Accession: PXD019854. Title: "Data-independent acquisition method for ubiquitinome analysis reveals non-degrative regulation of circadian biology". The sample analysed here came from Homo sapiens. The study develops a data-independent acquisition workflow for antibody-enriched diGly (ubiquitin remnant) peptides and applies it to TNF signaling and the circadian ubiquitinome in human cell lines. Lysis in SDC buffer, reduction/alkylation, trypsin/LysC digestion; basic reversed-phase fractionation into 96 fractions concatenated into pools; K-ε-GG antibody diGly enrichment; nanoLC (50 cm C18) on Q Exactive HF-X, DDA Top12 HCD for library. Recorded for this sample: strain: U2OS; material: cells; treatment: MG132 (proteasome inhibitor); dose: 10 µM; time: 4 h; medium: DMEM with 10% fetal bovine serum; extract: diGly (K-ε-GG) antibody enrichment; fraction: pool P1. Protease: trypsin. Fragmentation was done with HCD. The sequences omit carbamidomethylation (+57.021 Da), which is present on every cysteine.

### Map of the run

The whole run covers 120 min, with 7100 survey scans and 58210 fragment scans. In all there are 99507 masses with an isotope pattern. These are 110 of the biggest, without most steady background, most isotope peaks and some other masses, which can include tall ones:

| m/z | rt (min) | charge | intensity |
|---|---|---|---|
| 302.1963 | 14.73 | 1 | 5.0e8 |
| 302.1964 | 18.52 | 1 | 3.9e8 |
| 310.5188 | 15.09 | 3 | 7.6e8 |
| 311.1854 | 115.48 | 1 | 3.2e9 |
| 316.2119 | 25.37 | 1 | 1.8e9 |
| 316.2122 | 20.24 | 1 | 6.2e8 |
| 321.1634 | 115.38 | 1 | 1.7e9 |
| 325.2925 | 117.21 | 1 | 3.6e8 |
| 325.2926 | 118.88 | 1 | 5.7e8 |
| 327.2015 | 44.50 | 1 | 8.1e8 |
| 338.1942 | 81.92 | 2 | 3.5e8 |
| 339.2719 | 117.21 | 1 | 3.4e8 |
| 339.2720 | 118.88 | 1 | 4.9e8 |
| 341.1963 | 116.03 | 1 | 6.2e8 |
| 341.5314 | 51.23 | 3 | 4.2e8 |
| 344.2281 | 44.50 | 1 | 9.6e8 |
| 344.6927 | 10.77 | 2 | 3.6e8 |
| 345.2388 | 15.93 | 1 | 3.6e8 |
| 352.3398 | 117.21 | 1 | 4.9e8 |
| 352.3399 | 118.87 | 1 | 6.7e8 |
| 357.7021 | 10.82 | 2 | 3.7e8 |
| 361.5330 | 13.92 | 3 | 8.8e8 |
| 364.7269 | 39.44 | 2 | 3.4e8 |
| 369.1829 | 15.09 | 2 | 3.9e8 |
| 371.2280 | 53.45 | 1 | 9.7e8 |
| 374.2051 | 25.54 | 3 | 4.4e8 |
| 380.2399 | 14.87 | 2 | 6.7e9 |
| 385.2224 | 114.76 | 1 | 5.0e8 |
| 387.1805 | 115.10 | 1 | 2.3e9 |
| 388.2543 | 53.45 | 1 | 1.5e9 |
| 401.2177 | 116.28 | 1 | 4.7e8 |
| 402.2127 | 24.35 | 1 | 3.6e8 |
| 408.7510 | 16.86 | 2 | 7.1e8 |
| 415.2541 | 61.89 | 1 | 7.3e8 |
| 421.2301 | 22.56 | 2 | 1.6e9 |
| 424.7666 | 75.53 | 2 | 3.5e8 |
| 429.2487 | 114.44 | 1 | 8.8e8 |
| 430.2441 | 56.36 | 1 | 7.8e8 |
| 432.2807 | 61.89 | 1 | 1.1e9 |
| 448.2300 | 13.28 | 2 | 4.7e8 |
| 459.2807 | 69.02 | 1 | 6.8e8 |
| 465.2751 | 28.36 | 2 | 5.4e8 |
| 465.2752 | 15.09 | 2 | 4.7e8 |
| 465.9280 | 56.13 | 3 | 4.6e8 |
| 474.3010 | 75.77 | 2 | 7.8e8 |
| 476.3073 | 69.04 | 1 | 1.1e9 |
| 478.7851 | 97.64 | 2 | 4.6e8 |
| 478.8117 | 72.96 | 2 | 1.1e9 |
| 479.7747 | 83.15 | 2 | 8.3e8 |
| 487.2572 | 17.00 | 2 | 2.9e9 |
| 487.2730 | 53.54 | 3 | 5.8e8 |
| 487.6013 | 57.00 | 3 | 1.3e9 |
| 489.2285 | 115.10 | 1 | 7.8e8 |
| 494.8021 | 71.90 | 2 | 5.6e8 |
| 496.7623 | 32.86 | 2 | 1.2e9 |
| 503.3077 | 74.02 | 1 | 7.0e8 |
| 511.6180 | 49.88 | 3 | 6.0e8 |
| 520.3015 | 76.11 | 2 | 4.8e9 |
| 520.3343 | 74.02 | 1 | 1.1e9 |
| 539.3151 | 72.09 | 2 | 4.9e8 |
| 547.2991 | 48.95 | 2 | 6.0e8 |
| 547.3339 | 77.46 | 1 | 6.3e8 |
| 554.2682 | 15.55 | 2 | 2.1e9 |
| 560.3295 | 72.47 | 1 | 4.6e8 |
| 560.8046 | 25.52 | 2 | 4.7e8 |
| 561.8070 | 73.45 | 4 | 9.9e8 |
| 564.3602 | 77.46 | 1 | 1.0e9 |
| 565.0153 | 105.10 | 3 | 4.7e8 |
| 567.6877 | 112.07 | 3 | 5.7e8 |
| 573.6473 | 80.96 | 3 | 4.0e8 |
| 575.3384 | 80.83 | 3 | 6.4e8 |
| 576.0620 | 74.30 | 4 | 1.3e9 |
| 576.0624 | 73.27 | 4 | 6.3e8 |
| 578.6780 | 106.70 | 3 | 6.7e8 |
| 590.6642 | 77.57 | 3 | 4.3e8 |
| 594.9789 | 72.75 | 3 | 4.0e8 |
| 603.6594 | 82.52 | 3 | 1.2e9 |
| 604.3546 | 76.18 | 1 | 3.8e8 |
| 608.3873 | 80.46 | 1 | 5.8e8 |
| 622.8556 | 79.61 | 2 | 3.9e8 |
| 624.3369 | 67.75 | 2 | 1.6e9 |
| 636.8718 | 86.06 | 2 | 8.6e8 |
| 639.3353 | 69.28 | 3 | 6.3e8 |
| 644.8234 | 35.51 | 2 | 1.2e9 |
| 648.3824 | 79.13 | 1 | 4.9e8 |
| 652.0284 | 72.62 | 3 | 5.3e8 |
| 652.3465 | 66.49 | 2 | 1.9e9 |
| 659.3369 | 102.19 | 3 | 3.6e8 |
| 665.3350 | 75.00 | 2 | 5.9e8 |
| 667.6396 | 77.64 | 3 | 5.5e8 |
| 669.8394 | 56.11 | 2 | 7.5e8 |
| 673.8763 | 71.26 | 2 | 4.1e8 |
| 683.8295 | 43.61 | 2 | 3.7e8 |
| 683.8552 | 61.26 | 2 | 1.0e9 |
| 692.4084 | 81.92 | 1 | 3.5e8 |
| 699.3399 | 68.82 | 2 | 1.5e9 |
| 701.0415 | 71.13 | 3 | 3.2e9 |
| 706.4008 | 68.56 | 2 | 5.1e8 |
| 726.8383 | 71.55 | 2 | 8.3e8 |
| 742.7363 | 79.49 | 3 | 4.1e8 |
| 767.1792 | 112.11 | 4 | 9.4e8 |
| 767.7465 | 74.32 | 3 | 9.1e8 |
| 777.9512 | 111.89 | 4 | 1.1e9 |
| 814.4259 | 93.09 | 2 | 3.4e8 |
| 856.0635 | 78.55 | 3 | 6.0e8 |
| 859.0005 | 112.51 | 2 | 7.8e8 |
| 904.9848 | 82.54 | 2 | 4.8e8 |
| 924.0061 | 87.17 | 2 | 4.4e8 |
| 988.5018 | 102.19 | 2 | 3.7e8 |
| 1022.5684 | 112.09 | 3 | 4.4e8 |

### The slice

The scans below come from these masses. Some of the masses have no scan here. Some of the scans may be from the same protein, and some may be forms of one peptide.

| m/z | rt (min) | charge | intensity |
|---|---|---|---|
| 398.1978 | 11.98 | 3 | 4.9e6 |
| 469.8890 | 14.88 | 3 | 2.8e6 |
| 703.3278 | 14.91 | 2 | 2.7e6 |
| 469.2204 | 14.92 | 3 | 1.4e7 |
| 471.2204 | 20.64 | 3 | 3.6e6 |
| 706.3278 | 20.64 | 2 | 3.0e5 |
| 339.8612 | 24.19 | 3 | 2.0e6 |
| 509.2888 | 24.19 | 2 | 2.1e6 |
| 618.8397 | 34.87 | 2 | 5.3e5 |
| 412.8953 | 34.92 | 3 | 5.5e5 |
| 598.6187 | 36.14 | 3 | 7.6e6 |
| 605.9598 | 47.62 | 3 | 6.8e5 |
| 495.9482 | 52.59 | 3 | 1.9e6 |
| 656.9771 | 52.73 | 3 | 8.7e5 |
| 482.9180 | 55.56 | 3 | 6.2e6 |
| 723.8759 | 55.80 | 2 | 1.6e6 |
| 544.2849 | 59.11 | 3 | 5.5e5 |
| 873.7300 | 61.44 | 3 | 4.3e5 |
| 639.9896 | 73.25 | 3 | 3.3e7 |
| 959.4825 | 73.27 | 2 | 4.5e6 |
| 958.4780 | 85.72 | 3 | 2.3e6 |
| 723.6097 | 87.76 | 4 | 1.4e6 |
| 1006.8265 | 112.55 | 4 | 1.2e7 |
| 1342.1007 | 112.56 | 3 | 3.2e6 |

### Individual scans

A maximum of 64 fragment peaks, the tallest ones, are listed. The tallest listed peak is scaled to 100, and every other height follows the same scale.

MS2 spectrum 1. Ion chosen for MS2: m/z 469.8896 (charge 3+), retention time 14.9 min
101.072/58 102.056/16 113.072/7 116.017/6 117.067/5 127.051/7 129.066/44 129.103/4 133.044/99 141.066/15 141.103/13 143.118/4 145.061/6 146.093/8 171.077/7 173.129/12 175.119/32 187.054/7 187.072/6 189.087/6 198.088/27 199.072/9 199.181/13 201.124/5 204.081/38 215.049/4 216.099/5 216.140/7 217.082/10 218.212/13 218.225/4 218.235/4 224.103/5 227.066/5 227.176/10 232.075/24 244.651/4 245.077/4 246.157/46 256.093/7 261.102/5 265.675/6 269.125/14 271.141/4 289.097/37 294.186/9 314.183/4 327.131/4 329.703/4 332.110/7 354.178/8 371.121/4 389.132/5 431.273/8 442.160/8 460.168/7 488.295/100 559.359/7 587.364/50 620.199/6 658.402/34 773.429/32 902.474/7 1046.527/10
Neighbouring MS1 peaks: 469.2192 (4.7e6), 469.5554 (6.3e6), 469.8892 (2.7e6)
Assignments:
175.12  y1 +R
246.16  y2 +A
488.30  y3 +K(gg)
244.65  y3(2+)
587.36  y4 +V
294.19  y4(2+)
658.40  y5 +A
329.70  y5(2+)
773.43  y6 +D
902.47  y7 +E
1046.53  y9 +GS
129.07  b2 +GA
289.10  b3 +C
101.07  a2
261.10  a3
117.07  internal GS-CO
127.05  internal GS-H2O
145.06  internal GS
187.07  internal DA
189.09  internal SE-CO
198.09  internal AGS-H2O
199.07  internal SE-H2O
204.08  internal AC-CO
216.10  internal AGS
217.08  internal SE
227.07  internal ED-H2O
232.08  internal AC
245.08  internal ED
314.18  internal K(gg)A
332.11  internal SED
389.13  internal GSED
102.06  immonium E
133.04  immonium C(cam)
Suggested sequence: GACAGSEDAVK(gg)AR isolated at M+2
Match probability: 99%
Source protein: Spectrin alpha chain, non-erythrocytic 1 (SPTAN1, Q13813)

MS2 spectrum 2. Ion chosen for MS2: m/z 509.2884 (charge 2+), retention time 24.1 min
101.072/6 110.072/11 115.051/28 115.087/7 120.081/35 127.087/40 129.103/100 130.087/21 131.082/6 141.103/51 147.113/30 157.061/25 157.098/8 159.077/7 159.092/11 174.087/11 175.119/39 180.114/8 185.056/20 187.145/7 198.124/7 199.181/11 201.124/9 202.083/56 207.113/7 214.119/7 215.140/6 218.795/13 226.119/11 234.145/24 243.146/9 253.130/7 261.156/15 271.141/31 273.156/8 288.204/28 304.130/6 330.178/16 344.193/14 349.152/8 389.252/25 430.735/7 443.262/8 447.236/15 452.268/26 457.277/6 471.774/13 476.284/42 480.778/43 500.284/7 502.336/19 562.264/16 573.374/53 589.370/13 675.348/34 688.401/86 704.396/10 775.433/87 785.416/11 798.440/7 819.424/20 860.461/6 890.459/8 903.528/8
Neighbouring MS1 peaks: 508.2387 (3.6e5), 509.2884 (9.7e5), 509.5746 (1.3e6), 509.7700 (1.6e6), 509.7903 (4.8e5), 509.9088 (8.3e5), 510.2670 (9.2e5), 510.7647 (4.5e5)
Assignments:
175.12  y1 +R
288.20  y2 +L
389.25  y3 +T
502.34  y4 +L
573.37  y5 +A
688.40  y6 +D
775.43  y7 +S
330.18  b2 +K(gg)S
500.28  p-H2O(2+)
Suggested sequence: K(gg)SDALTLR
Match probability: 99%
Source protein: V-type proton ATPase subunit D (ATP6V1D, Q9Y5K8)

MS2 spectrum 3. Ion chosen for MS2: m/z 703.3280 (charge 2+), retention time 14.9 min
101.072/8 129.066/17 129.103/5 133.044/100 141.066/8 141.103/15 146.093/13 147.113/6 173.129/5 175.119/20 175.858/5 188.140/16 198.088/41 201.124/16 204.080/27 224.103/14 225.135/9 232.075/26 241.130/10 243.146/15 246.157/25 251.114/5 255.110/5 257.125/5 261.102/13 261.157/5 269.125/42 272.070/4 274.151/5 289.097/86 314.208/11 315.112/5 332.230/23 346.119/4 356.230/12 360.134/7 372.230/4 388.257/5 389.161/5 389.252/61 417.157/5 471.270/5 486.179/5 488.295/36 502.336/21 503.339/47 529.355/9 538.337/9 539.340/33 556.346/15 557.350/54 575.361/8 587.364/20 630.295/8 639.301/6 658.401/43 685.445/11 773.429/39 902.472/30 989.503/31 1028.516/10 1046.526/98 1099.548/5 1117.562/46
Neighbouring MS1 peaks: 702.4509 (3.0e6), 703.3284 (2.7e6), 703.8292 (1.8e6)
Assignments:
175.12  y1 +R
246.16  y2 +A
488.30  y3 +K(gg)
587.36  y4 +V
658.40  y5 +A
773.43  y6 +D
902.47  y7 +E
989.50  y8 +S
1046.53  y9 +G
1117.56  y10 +A
639.30  y11(2+) +C
129.07  b2 +GA
289.10  b3 +C
360.13  b4 +A
417.16  b5 +G
471.27  y3-NH3
1028.52  y9-H2O
1099.55  y10-H2O
630.30  y11-H2O(2+)
486.18  b6-H2O
101.07  a2
261.10  a3
389.16  a5
204.08  internal AC-CO
232.08  internal AC
133.04  immonium C(cam)
Suggested sequence: GACAGSEDAVK(gg)AR
Match probability: 99%
Source protein: Spectrin alpha chain, non-erythrocytic 1 (SPTAN1, Q13813)

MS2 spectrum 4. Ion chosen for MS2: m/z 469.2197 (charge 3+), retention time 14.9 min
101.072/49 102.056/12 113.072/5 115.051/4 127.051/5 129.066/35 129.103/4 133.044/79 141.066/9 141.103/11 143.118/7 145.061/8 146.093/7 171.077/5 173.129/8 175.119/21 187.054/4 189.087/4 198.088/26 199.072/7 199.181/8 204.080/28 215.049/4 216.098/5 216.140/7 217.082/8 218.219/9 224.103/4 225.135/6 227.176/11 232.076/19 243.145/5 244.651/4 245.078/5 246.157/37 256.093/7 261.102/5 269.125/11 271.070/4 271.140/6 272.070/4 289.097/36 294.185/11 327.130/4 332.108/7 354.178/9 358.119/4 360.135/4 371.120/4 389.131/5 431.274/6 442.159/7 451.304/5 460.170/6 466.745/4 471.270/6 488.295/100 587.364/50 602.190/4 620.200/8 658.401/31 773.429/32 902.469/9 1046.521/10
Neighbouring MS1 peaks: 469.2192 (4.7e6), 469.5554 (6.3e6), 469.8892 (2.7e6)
The same neutral mass as scan 3, at another charge and at about the same time. Recurring here: that scan's y1, y2, y3, y4, y5, y6, y7 and y9.
Assignments:
175.12  y1 +R
246.16  y2 +A
488.30  y3 +K(gg)
244.65  y3(2+)
587.36  y4 +V
294.19  y4(2+)
658.40  y5 +A
773.43  y6 +D
902.47  y7 +E
1046.52  y9 +GS
129.07  b2 +GA
289.10  b3 +C
360.14  b4 +A
471.27  y3-NH3
101.07  a2
261.10  a3
127.05  internal GS-H2O
145.06  internal GS
189.09  internal SE-CO
198.09  internal AGS-H2O
199.07  internal SE-H2O
204.08  internal AC-CO
216.10  internal AGS
217.08  internal SE
232.08  internal AC
245.08  internal ED
332.11  internal SED
389.13  internal GSED
102.06  immonium E
133.04  immonium C(cam)
Suggested sequence: GACAGSEDAVK(gg)AR
Match probability: 99%
Source protein: Spectrin alpha chain, non-erythrocytic 1 (SPTAN1, Q13813)

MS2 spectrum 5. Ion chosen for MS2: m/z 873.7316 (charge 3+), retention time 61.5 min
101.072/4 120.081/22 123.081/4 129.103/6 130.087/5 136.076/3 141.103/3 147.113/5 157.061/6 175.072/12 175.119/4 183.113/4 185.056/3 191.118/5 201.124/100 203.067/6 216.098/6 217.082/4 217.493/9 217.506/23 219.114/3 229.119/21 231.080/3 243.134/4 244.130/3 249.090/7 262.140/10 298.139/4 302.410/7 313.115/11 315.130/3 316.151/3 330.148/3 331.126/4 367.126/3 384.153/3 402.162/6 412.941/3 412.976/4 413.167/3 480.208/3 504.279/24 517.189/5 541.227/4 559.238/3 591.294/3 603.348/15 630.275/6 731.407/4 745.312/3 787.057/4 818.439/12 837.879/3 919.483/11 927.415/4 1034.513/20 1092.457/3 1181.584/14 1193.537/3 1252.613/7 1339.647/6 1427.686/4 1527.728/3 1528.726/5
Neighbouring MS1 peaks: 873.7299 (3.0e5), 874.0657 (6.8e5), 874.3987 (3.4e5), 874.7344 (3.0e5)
Assignments:
147.11  y1 +K
262.14  y2 +D
504.28  y3 +K(gg)
603.35  y4 +V
731.41  y5 +Q
818.44  y6 +S
919.48  y7 +T
1034.51  y8 +D
1181.58  y9 +F
591.29  y9(2+)
1252.61  y10 +A
1339.65  y11 +S
1527.73  y13 +TS
229.12  b2 +DL
559.24  b5 +N(deam)SQ
630.28  b6 +A
1092.46  b10
129.10  y1-H2O
130.09  y1-NH3
244.13  y2-H2O
413.17  b4-H2O
541.23  b5-H2O
927.42  b9-H2O
201.12  a2
316.15  a3
157.06  internal SS-H2O
175.07  internal SS
185.06  internal N(deam)S-H2O
191.12  internal AF-CO
203.07  internal N(deam)S
216.10  internal SQ
217.08  internal DT
219.11  internal AF
231.08  internal M(ox)T-H2O
249.09  internal M(ox)T
313.12  internal N(deam)SQ-H2O
315.13  internal QAD
331.13  internal N(deam)SQ
402.16  internal N(deam)SQA
101.07  immonium Q
120.08  immonium F
1528.73  y13 M+1
Suggested sequence: DLN(deam)SQADSLM(ox)TSSAFDTSQVK(gg)DK
Match probability: 80%
Could also be: DLNSQ(deam)ADSLM(ox)TSSAFDTSQVK(gg)DK, 5%
Source protein: Spectrin alpha chain, non-erythrocytic 1 (SPTAN1, Q13813)

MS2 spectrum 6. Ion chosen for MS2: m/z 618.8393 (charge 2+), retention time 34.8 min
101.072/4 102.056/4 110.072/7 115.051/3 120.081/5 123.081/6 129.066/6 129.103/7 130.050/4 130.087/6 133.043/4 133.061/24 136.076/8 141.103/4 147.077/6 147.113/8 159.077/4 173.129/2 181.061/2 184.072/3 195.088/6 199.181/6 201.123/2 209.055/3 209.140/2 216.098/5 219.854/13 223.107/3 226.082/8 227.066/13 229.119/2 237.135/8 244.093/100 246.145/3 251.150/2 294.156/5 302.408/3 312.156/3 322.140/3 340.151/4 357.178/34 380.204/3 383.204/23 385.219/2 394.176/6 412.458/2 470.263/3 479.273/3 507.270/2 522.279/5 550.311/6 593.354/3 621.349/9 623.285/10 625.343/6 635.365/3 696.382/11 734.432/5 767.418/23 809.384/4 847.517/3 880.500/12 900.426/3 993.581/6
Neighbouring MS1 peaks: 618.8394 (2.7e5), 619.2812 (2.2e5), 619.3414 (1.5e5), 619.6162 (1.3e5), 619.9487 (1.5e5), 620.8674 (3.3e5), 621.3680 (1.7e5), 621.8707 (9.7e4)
Assignments:
147.08  y1 +Q
246.15  y2 +V
383.20  y3 +H
625.34  y4 +K(gg)
696.38  y5 +A
767.42  y6 +A
880.50  y7 +L
993.58  y8 +L
244.09  b2 +DQ
357.18  b3 +L
470.26  b4 +L
129.07  y1-H2O
130.05  y1-NH3
229.12  y2-NH3
226.08  b2-H2O
227.07  b2-NH3
340.15  b3-NH3
216.10  a2
209.14  internal HV-CO
237.14  internal HV
380.20  internal K(gg)H
385.22  internal AAK(gg)
479.27  internal K(gg)HV
522.28  internal AAK(gg)H
550.31  internal AK(gg)HV
101.07  immonium Q
110.07  immonium H
Suggested sequence: DQLLAAK(gg)HVQ
Match probability: 99%
Source protein: Spectrin alpha chain, non-erythrocytic 1 (SPTAN1, Q13813)

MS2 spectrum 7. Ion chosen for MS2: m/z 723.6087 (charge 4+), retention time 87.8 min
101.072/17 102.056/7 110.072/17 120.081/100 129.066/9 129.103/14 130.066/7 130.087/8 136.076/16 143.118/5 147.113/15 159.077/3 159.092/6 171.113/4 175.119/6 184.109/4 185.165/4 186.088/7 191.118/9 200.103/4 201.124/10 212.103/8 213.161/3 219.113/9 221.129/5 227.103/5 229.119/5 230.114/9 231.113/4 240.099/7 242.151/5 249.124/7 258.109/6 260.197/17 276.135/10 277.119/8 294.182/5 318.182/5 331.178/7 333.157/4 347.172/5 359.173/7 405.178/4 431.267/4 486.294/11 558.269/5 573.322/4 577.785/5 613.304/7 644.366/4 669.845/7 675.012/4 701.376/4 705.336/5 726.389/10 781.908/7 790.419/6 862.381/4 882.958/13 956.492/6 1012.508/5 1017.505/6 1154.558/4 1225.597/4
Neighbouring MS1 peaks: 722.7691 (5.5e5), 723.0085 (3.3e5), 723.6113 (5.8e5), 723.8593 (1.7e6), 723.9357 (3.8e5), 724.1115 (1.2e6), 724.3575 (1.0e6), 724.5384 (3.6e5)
Assignments:
147.11  y1 +K
260.20  y2 +I
486.29  y4 +PE
573.32  y5 +S
644.37  y6 +A
1017.51  y9 +GH(ox)Y
1154.56  y10 +H
577.79  y10(2+)
1225.60  y11 +A
613.30  y11(2+)
669.85  y12(2+) +L
726.39  y13(2+) +L
790.42  y14(2+) +Q
882.96  y16(2+) +GQ
956.49  y17(2+) +F
129.07  b2 +AG
230.11  b3 +T
129.10  y1-H2O
130.09  y1-NH3
781.91  y14-NH3(2+)
212.10  b3-H2O
359.17  b4-H2O
558.27  b6-H2O
705.34  b7-H2O
101.07  a2
159.08  internal GT
186.09  internal GQ
191.12  internal AF-CO
200.10  internal QA
219.11  internal AF
221.13  internal TF-CO
227.10  internal PE
231.11  internal TF-H2O
240.10  internal EQ-H2O
242.15  internal QL
249.12  internal TF
258.11  internal EQ
276.14  internal FQ
277.12  internal FE
333.16  internal QFG
347.17  internal FQA
405.18  internal FEQ
102.06  immonium E
110.07  immonium H
120.08  immonium F
136.08  immonium Y
Suggested sequence: AGTFQAFEQFGQQLLAHGH(ox)YASPEIK
Match probability: 70%
Source protein: Spectrin alpha chain, non-erythrocytic 1 (SPTAN1, Q13813), if the peptide is right

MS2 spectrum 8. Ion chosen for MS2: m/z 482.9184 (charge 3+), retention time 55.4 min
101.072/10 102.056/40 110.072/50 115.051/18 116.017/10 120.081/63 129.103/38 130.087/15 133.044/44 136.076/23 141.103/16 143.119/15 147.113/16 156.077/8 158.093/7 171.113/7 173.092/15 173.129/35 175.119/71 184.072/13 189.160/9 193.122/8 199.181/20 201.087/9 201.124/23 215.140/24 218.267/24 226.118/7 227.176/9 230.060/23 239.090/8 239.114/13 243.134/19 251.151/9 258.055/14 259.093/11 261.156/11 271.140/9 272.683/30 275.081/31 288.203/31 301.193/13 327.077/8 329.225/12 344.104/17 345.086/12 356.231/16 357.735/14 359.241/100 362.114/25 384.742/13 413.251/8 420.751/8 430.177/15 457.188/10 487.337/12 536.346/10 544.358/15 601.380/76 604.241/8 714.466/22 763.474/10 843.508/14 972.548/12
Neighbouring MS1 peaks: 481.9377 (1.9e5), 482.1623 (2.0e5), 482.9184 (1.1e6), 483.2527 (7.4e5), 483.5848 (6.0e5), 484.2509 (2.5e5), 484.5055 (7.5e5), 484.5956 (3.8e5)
Assignments:
175.12  y1 +R
288.20  y2 +L
359.24  y3 +A
601.38  y4 +K(gg)
301.19  y4(2+)
714.47  y5 +I
357.74  y5(2+)
843.51  y6 +E
972.55  y7 +E
275.08  b2 +CN
362.11  b3 +S
604.24  b5 +LE
158.09  y1-NH3
413.25  y6-H2O(2+)
258.06  b2-NH3
344.10  b3-H2O
345.09  b3-NH3
457.19  b4-H2O
133.04  a1
173.13  internal SL-CO
201.12  internal SL
215.14  internal LE-CO
243.13  internal LE
259.09  internal EE
356.23  internal IK(gg)
102.06  immonium E
Suggested sequence: CNSLEEIK(gg)ALR
Match probability: 99%
Source protein: Spectrin alpha chain, non-erythrocytic 1 (SPTAN1, Q13813)

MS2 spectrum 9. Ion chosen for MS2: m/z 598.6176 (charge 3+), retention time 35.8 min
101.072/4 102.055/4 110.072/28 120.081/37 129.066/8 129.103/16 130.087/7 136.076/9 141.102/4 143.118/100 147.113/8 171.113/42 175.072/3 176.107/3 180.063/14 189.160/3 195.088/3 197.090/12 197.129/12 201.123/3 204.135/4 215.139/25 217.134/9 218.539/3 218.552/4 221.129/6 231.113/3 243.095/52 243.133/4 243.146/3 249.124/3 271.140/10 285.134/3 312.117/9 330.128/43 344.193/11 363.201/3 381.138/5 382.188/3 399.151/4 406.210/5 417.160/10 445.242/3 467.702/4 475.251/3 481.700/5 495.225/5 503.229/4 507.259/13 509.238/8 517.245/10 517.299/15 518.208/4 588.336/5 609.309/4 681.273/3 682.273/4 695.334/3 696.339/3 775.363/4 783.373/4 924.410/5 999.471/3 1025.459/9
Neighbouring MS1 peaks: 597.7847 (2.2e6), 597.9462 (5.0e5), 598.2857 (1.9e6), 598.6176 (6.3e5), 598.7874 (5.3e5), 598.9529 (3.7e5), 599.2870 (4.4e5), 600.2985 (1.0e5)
Assignments: nothing assigned
Suggested sequence: unassigned

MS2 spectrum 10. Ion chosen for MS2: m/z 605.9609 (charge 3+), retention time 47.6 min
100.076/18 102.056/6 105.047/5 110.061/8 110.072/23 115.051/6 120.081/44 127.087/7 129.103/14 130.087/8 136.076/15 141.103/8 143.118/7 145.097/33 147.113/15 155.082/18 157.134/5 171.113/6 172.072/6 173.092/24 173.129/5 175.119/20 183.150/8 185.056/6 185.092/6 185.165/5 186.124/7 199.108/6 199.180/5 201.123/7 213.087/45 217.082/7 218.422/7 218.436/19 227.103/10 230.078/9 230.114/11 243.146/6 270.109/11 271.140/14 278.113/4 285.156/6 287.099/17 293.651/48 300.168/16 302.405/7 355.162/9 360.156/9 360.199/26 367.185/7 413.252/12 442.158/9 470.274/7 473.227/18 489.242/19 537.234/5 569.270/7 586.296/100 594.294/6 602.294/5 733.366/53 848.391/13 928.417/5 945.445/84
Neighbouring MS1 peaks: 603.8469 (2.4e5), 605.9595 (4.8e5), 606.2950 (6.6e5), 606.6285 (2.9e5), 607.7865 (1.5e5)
Assignments:
175.12  y1 +R
360.20  y3 +AN
489.24  y4 +E
586.30  y5 +P
293.65  y5(2+)
733.37  y6 +F
367.19  y6(2+)
848.39  y7 +D
945.45  y8 +P
473.23  y8(2+)
594.29  y9(2+) +K(gg)
173.09  b2 +AT
569.27  y5-NH3
928.42  y8-NH3
155.08  b2-H2O
270.11  b3-H2O
442.16  b5-NH3
145.10  a2
143.12  internal GL-CO
171.11  internal GL
172.07  internal NG
185.09  internal PD-CO
199.11  internal PE-CO
213.09  internal PD
217.08  internal TD
227.10  internal PE
230.08  internal DN
285.16  internal NGL
287.10  internal DNG
300.17  internal GK(gg)
360.16  internal PDF
413.25  internal LGK(gg)
470.27  internal GLGK(gg)
602.29  internal K(gg)PDF
102.06  immonium E
120.08  immonium F
Suggested sequence: ATDNGLGK(gg)PDFPEANR
Match probability: 99%
Source protein: Potassium voltage-gated channel subfamily A member 6 (KCNA6, P17658)

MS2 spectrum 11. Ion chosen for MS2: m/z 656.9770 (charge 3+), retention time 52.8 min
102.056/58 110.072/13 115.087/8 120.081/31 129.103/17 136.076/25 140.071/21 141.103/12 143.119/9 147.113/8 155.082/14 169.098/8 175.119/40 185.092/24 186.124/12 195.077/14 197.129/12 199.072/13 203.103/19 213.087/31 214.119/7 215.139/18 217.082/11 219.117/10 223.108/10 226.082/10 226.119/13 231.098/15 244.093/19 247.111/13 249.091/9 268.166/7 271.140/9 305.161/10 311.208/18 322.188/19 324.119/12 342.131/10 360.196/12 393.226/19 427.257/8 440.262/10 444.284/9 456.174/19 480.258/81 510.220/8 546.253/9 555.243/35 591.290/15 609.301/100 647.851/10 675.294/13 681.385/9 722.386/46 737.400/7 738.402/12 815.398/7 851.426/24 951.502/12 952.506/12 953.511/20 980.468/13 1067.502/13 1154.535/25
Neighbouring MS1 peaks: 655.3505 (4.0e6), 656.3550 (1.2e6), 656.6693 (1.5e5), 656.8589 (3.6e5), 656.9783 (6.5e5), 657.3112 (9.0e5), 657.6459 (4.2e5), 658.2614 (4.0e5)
Assignments:
175.12  y1 +R
322.19  y2 +F
393.23  y3 +A
480.26  y4 +S
609.30  y5 +E
722.39  y6 +I
851.43  y7 +E
980.47  y8 +E
1067.50  y9 +S
1154.54  y10 +S
231.10  b2 +ET
815.40  b6
305.16  y2-NH3
591.29  y5-H2O
213.09  b2-H2O
342.13  b3-H2O
456.17  b4-H2O
555.24  b5-H2O
102.06  a1
203.10  a2
186.12  internal NV-CO
199.07  internal SE-H2O
214.12  internal NV
217.08  internal SE
226.08  internal EN-H2O
244.09  internal EN
546.25  internal K(gg)SSE
120.08  immonium F
Suggested sequence: ETENVK(gg)SSEEIESAFR
Match probability: 99%
Source protein: Spectrin alpha chain, non-erythrocytic 1 (SPTAN1, Q13813)

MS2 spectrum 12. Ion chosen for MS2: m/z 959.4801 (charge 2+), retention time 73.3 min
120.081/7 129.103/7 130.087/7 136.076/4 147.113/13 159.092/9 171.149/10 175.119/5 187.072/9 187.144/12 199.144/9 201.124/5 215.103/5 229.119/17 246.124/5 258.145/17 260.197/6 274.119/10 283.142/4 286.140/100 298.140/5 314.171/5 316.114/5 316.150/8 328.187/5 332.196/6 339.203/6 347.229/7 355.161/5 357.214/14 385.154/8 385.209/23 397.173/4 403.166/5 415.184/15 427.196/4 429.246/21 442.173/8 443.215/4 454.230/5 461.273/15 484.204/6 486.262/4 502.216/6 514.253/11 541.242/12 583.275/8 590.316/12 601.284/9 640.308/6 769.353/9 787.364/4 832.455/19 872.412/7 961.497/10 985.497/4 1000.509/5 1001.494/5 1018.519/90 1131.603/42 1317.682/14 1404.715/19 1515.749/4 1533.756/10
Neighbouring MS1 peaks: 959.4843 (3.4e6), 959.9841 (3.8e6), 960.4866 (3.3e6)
Assignments:
147.11  y1 +K
260.20  y2 +L
347.23  y3 +S
461.27  y4 +N
590.32  y5 +E
832.46  y6 +K(gg)
961.50  y7 +E
1018.52  y8 +G
1131.60  y9 +I
1317.68  y10 +W
1404.72  y11 +S
1533.76  y12 +E
187.07  b2 +AD
286.14  b3 +V
385.21  b4 +V
514.25  b5 +E
601.28  b6 +S
787.36  b7 +W
129.10  y1-H2O
130.09  y1-NH3
1000.51  y8-H2O
1001.49  y8-NH3
1515.75  y12-H2O
583.28  b6-H2O
769.35  b7-H2O
258.15  a3
357.21  a4
171.15  internal VV-CO
199.14  internal VV
201.12  internal SL
215.10  internal DV
229.12  internal VE
246.12  internal SW-CO
274.12  internal SW
298.14  internal VES-H2O
314.17  internal DVV
316.15  internal VES
328.19  internal VVE
385.15  internal ESW-H2O
403.17  internal ESW
443.22  internal DVVE
159.09  immonium W
Suggested sequence: ADVVESWIGEK(gg)ENSLK
Match probability: 99%
Source protein: Spectrin alpha chain, non-erythrocytic 1 (SPTAN1, Q13813)

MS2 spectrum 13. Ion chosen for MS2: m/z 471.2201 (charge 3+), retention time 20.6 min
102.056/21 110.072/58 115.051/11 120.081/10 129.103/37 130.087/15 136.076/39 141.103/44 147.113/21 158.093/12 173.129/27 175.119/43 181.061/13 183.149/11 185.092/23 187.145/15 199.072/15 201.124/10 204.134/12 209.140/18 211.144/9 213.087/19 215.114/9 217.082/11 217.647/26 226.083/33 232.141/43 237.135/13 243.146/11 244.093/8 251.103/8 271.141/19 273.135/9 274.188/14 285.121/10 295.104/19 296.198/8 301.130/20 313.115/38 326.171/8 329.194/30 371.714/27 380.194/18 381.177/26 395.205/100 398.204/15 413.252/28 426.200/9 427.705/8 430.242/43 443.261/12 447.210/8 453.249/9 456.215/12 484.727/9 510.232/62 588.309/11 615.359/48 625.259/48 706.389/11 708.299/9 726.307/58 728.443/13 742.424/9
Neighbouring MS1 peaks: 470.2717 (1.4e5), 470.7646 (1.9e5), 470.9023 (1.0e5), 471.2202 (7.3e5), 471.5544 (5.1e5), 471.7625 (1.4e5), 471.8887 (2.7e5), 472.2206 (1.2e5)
Assignments:
175.12  y1 +R
232.14  y2 +G
395.21  y3 +Y
510.23  y4 +D
625.26  y5 +D
726.31  y6 +T
484.73  y7(2+) +K(gg)
244.09  b2 +EN
158.09  y1-NH3
215.11  y2-NH3
708.30  y6-H2O
226.08  b2-H2O
313.12  b3-H2O
426.20  b4-H2O
102.06  a1
443.26  internal SLK(gg)
136.08  immonium Y
Suggested sequence: ENSLK(gg)TDDYGR
Match probability: 99%
Source protein: Spectrin alpha chain, non-erythrocytic 1 (SPTAN1, Q13813)

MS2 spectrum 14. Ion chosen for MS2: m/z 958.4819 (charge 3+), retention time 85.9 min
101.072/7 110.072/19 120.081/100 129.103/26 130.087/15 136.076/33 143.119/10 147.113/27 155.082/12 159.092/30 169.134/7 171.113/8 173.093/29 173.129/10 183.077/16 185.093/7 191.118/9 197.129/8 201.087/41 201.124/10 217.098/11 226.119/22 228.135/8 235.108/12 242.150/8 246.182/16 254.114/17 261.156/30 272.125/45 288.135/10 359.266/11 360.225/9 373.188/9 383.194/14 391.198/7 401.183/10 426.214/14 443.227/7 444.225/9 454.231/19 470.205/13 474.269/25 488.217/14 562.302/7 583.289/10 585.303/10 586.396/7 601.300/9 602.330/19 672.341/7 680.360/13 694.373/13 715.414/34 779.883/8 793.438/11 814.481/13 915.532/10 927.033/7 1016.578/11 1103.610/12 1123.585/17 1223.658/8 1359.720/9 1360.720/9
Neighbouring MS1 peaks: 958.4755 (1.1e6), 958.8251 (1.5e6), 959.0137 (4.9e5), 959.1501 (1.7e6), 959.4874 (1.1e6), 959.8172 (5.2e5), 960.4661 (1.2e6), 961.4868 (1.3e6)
Assignments:
147.11  y1 +K
261.16  y2 +N
360.23  y3 +V
474.27  y4 +N
602.33  y5 +Q
715.41  y6 +I
814.48  y7 +V
915.53  y8 +T
1016.58  y9 +T
1103.61  y10 +S
201.09  b2 +EA
272.13  b3 +A
129.10  y1-H2O
130.09  y1-NH3
585.30  y5-NH3
183.08  b2-H2O
254.11  b3-H2O
401.18  b4-H2O
488.22  b5-H2O
601.30  b6-H2O
672.34  b7-H2O
173.09  a2
173.13  internal SL-CO
201.12  internal SL
217.10  internal FS-H2O
235.11  internal FS
242.15  internal IQ
443.23  internal EAK(gg)
562.30  internal AK(gg)FT
101.07  immonium Q
120.08  immonium F
Suggested sequence: EAAFSLAEAK(gg)FTAGDFSTTVIQNVNK
Match probability: 90%
Source protein: V-type proton ATPase subunit D (ATP6V1D, Q9Y5K8)

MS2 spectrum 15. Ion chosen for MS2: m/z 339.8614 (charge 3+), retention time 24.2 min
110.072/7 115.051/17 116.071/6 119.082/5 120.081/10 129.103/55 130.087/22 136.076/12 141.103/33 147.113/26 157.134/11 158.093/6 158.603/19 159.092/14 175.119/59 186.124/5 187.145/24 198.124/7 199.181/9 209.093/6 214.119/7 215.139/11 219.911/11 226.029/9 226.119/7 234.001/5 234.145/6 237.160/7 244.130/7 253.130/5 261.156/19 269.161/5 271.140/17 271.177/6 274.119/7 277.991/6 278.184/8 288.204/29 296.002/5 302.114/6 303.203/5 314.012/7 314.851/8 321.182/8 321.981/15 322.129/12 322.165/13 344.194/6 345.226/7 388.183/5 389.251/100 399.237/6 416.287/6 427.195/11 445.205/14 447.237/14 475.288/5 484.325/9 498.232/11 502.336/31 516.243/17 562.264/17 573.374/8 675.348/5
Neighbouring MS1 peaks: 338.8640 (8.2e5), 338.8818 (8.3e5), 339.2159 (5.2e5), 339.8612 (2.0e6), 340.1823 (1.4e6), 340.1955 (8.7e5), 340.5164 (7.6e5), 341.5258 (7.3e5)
Same neutral mass as scan 2, at another charge and at about the same time. The peaks in common include that scan's y1, y2, y3, y4 and y5.
Assignments:
175.12  y1 +R
288.20  y2 +L
389.25  y3 +T
502.34  y4 +L
573.37  y5 +A
445.21  b3 +K(gg)SD
516.24  b4 +A
158.09  y1-NH3
271.18  y2-NH3
186.12  y3-H2O(2+)
484.33  y4-H2O
278.18  y5-H2O(2+)
427.20  b3-H2O
498.23  b4-H2O
Suggested sequence: K(gg)SDALTLR
Match probability: 99%
Source protein: V-type proton ATPase subunit D (ATP6V1D, Q9Y5K8)

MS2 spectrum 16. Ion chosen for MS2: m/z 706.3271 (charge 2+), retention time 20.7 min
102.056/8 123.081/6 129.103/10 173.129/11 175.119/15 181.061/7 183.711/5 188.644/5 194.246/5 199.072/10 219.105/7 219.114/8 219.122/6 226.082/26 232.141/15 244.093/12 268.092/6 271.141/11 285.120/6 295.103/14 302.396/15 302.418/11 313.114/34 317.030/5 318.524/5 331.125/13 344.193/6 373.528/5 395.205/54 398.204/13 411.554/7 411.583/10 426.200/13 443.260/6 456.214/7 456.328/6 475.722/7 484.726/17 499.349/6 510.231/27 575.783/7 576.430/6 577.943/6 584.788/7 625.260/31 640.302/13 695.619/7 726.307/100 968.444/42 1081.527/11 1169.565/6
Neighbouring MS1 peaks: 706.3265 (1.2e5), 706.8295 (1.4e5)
Same neutral mass as scan 13, in a different charge state and at about the same time. Shared peaks include that scan's b2, y1, y2, y3, y4, y5, y6 and y7(2+).
Assignments:
175.12  y1 +R
232.14  y2 +G
395.21  y3 +Y
510.23  y4 +D
625.26  y5 +D
726.31  y6 +T
968.44  y7 +K(gg)
484.73  y7(2+)
1081.53  y8 +L
584.79  y9(2+) +S
244.09  b2 +EN
331.13  b3 +S
475.72  y7-H2O(2+)
575.78  y9-H2O(2+)
226.08  b2-H2O
313.11  b3-H2O
426.20  b4-H2O
102.06  a1
344.19  internal K(gg)T
443.26  internal SLK(gg)
Suggested sequence: ENSLK(gg)TDDYGR
Match probability: 99%
Source protein: Spectrin alpha chain, non-erythrocytic 1 (SPTAN1, Q13813)

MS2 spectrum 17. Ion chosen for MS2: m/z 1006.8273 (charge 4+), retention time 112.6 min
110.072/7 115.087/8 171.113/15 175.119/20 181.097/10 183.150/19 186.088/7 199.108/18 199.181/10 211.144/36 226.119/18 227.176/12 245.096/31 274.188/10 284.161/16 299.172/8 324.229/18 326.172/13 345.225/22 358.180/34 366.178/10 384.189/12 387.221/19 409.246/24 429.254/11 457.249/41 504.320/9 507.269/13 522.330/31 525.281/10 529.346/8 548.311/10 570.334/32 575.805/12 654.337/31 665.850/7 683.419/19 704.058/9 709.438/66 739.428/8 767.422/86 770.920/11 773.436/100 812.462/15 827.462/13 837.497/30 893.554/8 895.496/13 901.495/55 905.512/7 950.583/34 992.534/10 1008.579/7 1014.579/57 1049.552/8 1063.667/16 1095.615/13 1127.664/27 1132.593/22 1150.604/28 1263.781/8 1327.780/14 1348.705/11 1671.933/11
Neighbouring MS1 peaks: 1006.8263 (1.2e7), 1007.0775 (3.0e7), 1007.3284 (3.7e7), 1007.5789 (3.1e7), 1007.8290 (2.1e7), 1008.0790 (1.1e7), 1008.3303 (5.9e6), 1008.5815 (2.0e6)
Assignments:
175.12  y1 +R
274.19  y2 +V
345.23  y3 +A
529.35  y5 +AL
773.44  y7 +PM(ox)
387.22  y7(2+)
901.50  y8 +Q
1014.58  y9 +I
1127.66  y10 +L
1327.78  y12 +SL
186.09  b2 +NA
299.17  b3 +L
507.27  b5 +AH
654.34  b6 +F
767.42  b7 +L
992.53  b9 +PQ
1049.55  b10 +G
525.28  b10(2+)
1150.60  b11 +T
575.81  b11(2+)
1348.71  b13 +PT
1671.93  b16 +PLI
709.44  y7-CH4SO
837.50  y8-CH4SO
950.58  y9-CH4SO
1063.67  y10-CH4SO
1263.78  y12-CH4SO
1132.59  b11-H2O
665.85  b13-H2O(2+)
770.92  b15-H2O(2+)
827.46  b16-H2O(2+)
739.43  a7
171.11  internal AV
181.10  internal TP-H2O
183.15  internal LP-CO
199.11  internal TP
199.18  internal LI-CO
211.14  internal LP
226.12  internal PQ
227.18  internal LI
245.10  internal PM(ox)
324.23  internal PLI
358.18  internal IPM(ox)
384.19  internal PQGT
409.25  internal PTPL
457.25  internal PM(ox)LV
522.33  internal PTPLI
570.33  internal PM(ox)LVI
683.42  internal PM(ox)LVII
110.07  immonium H
Suggested sequence: NALAHFLPQGTPTPLIPM(ox)LVIIETISLLIQPM(ox)ALAVR
Match probability: 99%
Source protein: ATP synthase F(0) complex subunit a (MT-ATP6, P00846)

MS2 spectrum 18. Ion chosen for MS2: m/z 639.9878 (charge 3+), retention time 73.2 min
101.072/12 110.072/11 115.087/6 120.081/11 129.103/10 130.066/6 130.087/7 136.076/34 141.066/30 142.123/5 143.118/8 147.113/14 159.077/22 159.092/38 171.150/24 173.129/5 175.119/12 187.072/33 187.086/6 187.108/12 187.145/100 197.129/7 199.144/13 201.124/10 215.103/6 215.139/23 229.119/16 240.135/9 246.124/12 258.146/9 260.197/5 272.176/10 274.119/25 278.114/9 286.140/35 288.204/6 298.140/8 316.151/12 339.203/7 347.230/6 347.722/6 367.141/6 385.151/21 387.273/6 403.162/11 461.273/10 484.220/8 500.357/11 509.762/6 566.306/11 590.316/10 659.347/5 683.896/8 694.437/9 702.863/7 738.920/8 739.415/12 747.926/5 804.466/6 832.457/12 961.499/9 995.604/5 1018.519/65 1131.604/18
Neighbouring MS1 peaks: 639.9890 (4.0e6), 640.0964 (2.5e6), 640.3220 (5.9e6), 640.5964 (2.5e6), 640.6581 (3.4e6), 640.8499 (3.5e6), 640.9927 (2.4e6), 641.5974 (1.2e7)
The same neutral mass as scan 12, at another charge and at about the same time. Recurring here: that scan's y2, y3, y4, y5, y6, y7, y8 and y9.
Assignments:
147.11  y1 +K
260.20  y2 +L
347.23  y3 +S
461.27  y4 +N
590.32  y5 +E
832.46  y6 +K(gg)
961.50  y7 +E
1018.52  y8 +G
509.76  y8(2+)
1131.60  y9 +I
566.31  y9(2+)
659.35  y10(2+) +W
702.86  y11(2+) +S
187.07  b2 +AD
286.14  b3 +V
129.10  y1-H2O
130.09  y1-NH3
159.08  a2
258.15  a3
298.14  internal VES-H2O
316.15  internal VES
385.15  internal ESW-H2O
403.16  internal ESW
159.09  immonium W
Suggested sequence: ADVVESWIGEK(gg)ENSLK
Match probability: 90%
Source protein: Spectrin alpha chain, non-erythrocytic 1 (SPTAN1, Q13813)

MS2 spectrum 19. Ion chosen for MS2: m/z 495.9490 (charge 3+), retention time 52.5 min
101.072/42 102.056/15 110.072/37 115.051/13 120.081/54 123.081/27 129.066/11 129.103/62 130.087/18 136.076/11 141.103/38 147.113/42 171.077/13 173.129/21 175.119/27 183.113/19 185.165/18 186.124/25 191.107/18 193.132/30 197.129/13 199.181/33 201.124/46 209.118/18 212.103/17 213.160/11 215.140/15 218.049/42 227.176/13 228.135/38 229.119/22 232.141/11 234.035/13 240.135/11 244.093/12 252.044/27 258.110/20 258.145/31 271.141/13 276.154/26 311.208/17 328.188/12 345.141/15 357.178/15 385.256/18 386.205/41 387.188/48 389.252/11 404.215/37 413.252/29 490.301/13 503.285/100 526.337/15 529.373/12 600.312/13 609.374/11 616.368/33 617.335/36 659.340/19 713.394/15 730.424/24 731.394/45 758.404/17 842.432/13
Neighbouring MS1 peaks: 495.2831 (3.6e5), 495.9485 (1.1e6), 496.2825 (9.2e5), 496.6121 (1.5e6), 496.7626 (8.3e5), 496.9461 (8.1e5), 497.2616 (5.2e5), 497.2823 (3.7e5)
Assignments: nothing assigned
Suggested sequence: not identified

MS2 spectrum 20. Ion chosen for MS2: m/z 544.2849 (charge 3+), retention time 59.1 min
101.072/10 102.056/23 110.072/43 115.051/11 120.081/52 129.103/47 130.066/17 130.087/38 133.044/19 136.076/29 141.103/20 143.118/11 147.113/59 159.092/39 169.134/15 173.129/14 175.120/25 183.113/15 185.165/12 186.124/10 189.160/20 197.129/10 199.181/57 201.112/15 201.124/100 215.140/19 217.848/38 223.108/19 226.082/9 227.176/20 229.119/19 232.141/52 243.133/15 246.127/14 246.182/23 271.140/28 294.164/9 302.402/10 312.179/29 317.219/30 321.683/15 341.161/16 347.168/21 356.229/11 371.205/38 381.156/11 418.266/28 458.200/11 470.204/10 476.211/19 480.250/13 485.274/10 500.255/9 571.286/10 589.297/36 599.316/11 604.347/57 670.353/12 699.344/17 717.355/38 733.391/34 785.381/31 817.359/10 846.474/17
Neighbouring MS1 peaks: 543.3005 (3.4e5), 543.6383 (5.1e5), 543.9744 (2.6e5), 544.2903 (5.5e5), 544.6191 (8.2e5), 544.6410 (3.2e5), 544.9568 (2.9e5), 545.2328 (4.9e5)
Assignments:
147.11  y1 +K
246.18  y2 +V
317.22  y3 +A
418.27  y4 +T
604.35  y5 +W
733.39  y6 +E
846.47  y7 +L
356.23  b2 +LK(gg)
485.27  b3 +E
599.32  b4 +N
670.35  b5 +A
785.38  b6 +D
129.10  y1-H2O
130.09  y1-NH3
201.12  y4-NH3(2+)
294.16  y5-NH3(2+)
102.06  immonium E
159.09  immonium W
Suggested sequence: LK(gg)ENADLEWTAVK
Match probability: 99%
Source protein: Interleukin-1 receptor-associated kinase 1 (IRAK1, P51617)

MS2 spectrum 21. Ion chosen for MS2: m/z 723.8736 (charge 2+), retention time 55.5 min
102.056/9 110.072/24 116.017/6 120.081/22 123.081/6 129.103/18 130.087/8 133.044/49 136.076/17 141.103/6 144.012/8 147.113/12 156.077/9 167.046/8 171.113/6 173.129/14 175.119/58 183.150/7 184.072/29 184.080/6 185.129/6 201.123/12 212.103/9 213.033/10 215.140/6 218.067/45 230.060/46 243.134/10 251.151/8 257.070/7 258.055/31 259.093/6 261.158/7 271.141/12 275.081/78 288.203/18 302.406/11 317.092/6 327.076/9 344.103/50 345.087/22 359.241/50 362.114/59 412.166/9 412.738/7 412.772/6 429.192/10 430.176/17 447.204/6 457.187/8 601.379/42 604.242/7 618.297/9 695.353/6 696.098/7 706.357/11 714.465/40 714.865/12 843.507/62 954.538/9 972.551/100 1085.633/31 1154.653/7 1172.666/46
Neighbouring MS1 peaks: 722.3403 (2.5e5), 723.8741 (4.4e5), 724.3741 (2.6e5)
The same neutral mass as scan 8, in a different charge state and at about the same time. The peaks in common include scan 8's b5, y1, y2, y3, y4, y5, y6 and y7.
Assignments:
175.12  y1 +R
288.20  y2 +L
359.24  y3 +A
601.38  y4 +K(gg)
714.47  y5 +I
843.51  y6 +E
972.55  y7 +E
1085.63  y8 +L
1172.67  y9 +S
275.08  b2 +CN
362.11  b3 +S
604.24  b5 +LE
954.54  y7-H2O
1154.65  y9-H2O
257.07  b2-H2O
258.06  b2-NH3
344.10  b3-H2O
345.09  b3-NH3
457.19  b4-H2O
133.04  a1
714.87  p-H2O(2+)
173.13  internal SL-CO
185.13  internal AL
201.12  internal SL
215.14  internal LE-CO
243.13  internal LE
259.09  internal EE
102.06  immonium E
Suggested sequence: CNSLEEIK(gg)ALR
Match probability: 99%
Source protein: Spectrin alpha chain, non-erythrocytic 1 (SPTAN1, Q13813)

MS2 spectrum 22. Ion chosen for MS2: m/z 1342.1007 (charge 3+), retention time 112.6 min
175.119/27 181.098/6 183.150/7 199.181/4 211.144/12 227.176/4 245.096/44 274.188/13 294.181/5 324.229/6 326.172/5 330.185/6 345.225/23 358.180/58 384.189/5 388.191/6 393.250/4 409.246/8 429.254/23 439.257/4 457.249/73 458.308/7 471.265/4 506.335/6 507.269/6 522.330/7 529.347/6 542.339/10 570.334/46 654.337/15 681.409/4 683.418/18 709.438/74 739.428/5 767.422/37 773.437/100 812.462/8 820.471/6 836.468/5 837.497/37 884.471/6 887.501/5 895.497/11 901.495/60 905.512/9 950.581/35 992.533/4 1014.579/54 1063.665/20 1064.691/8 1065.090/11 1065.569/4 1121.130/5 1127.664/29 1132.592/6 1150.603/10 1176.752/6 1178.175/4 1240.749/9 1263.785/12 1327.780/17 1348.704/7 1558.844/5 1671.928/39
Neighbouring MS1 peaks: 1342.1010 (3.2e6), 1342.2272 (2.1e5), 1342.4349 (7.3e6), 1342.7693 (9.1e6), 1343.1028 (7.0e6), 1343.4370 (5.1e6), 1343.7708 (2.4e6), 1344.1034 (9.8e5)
The same neutral mass as scan 17, in a different charge state and at about the same time. Recurring here: scan 17's y2, y3, y5, y7, y8, y9, y10 and y12.
Assignments:
175.12  y1 +R
274.19  y2 +V
345.23  y3 +A
458.31  y4 +L
529.35  y5 +A
773.44  y7 +PM(ox)
901.50  y8 +Q
1014.58  y9 +I
1127.66  y10 +L
1240.75  y11 +L
1327.78  y12 +S
507.27  b5
654.34  b6 +F
767.42  b7 +L
992.53  b9 +PQ
1150.60  b11 +GT
1348.70  b13 +PT
1558.84  b15 +PL
1671.93  b16 +I
836.47  b16(2+)
1121.13  b21(2+)
330.19  y6-NH3(2+)
709.44  y7-CH4SO
837.50  y8-CH4SO
884.47  y8-NH3
950.58  y9-CH4SO
1063.67  y10-CH4SO
1176.75  y11-CH4SO
1263.79  y12-CH4SO
1132.59  b11-H2O
739.43  a7
183.15  internal LP-CO
199.18  internal LI-CO
211.14  internal LP
227.18  internal LI
245.10  internal PM(ox)
324.23  internal PLI
358.18  internal IPM(ox)
384.19  internal PQGT
409.25  internal PTPL
457.25  internal PM(ox)LV
471.27  internal LIPM(ox)
522.33  internal PTPLI
570.33  internal PM(ox)LVI
683.42  internal PM(ox)LVII
Suggested sequence: NALAHFLPQGTPTPLIPM(ox)LVIIETISLLIQPM(ox)ALAVR
Match probability: 99%
Source protein: ATP synthase F(0) complex subunit a (MT-ATP6, P00846)

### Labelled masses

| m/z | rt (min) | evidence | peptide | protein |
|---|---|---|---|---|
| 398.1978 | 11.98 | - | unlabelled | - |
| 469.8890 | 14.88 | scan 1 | GACAGSEDAVK(gg)AR isolated at M+2 | SPTAN1 |
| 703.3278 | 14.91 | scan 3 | GACAGSEDAVK(gg)AR | SPTAN1 |
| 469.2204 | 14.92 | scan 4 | GACAGSEDAVK(gg)AR | SPTAN1 |
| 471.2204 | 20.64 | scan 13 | ENSLK(gg)TDDYGR | SPTAN1 |
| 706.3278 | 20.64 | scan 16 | ENSLK(gg)TDDYGR | SPTAN1 |
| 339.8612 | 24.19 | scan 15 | K(gg)SDALTLR | ATP6V1D |
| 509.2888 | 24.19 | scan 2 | K(gg)SDALTLR | ATP6V1D |
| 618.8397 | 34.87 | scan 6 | DQLLAAK(gg)HVQ | SPTAN1 |
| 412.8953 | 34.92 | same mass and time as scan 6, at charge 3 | DQLLAAK(gg)HVQ | SPTAN1 |
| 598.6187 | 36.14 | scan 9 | unlabelled | - |
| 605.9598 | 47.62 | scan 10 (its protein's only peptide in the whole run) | ATDNGLGK(gg)PDFPEANR | KCNA6 (rests on one peptide) |
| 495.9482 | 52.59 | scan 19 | unlabelled | - |
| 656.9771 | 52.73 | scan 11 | ETENVK(gg)SSEEIESAFR | SPTAN1 |
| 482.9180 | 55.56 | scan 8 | CNSLEEIK(gg)ALR | SPTAN1 |
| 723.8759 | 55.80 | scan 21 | CNSLEEIK(gg)ALR | SPTAN1 |
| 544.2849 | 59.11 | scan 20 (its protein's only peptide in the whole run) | LK(gg)ENADLEWTAVK | IRAK1 (rests on one peptide) |
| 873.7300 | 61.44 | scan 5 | DLN(deam)SQADSLM(ox)TSSAFDTSQVK(gg)DK (uncertain) | SPTAN1 |
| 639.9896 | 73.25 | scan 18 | ADVVESWIGEK(gg)ENSLK | SPTAN1 |
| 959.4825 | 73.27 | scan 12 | ADVVESWIGEK(gg)ENSLK | SPTAN1 |
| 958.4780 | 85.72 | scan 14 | EAAFSLAEAK(gg)FTAGDFSTTVIQNVNK | ATP6V1D |
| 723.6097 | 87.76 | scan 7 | AGTFQAFEQFGQQLLAHGH(ox)YASPEIK (uncertain) | SPTAN1, if the peptide is right |
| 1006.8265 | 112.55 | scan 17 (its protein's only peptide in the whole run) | NALAHFLPQGTPTPLIPM(ox)LVIIETISLLIQPM(ox)ALAVR | MT-ATP6 (rests on one peptide) |
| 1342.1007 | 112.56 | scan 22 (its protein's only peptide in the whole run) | NALAHFLPQGTPTPLIPM(ox)LVIIETISLLIQPM(ox)ALAVR | MT-ATP6 (rests on one peptide) |

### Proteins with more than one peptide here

- Scans 1, 3, 4, 5, 6, 8, 11, 12, 13, 16, 18 and 21: 7 peptides of Spectrin alpha chain, non-erythrocytic 1 (SPTAN1, Q13813). These scans cover residues 1620-1632, 1716-1738, 1985-2006, 2041-2050, 2120-2130 and 2399-2414 of its 2472 residues. Scan 7 may belong here too.
- Scans 2, 14 and 15: 2 peptides of V-type proton ATPase subunit D (ATP6V1D, Q9Y5K8). These scans cover residues 36-43 and 64-89 of its 247 residues.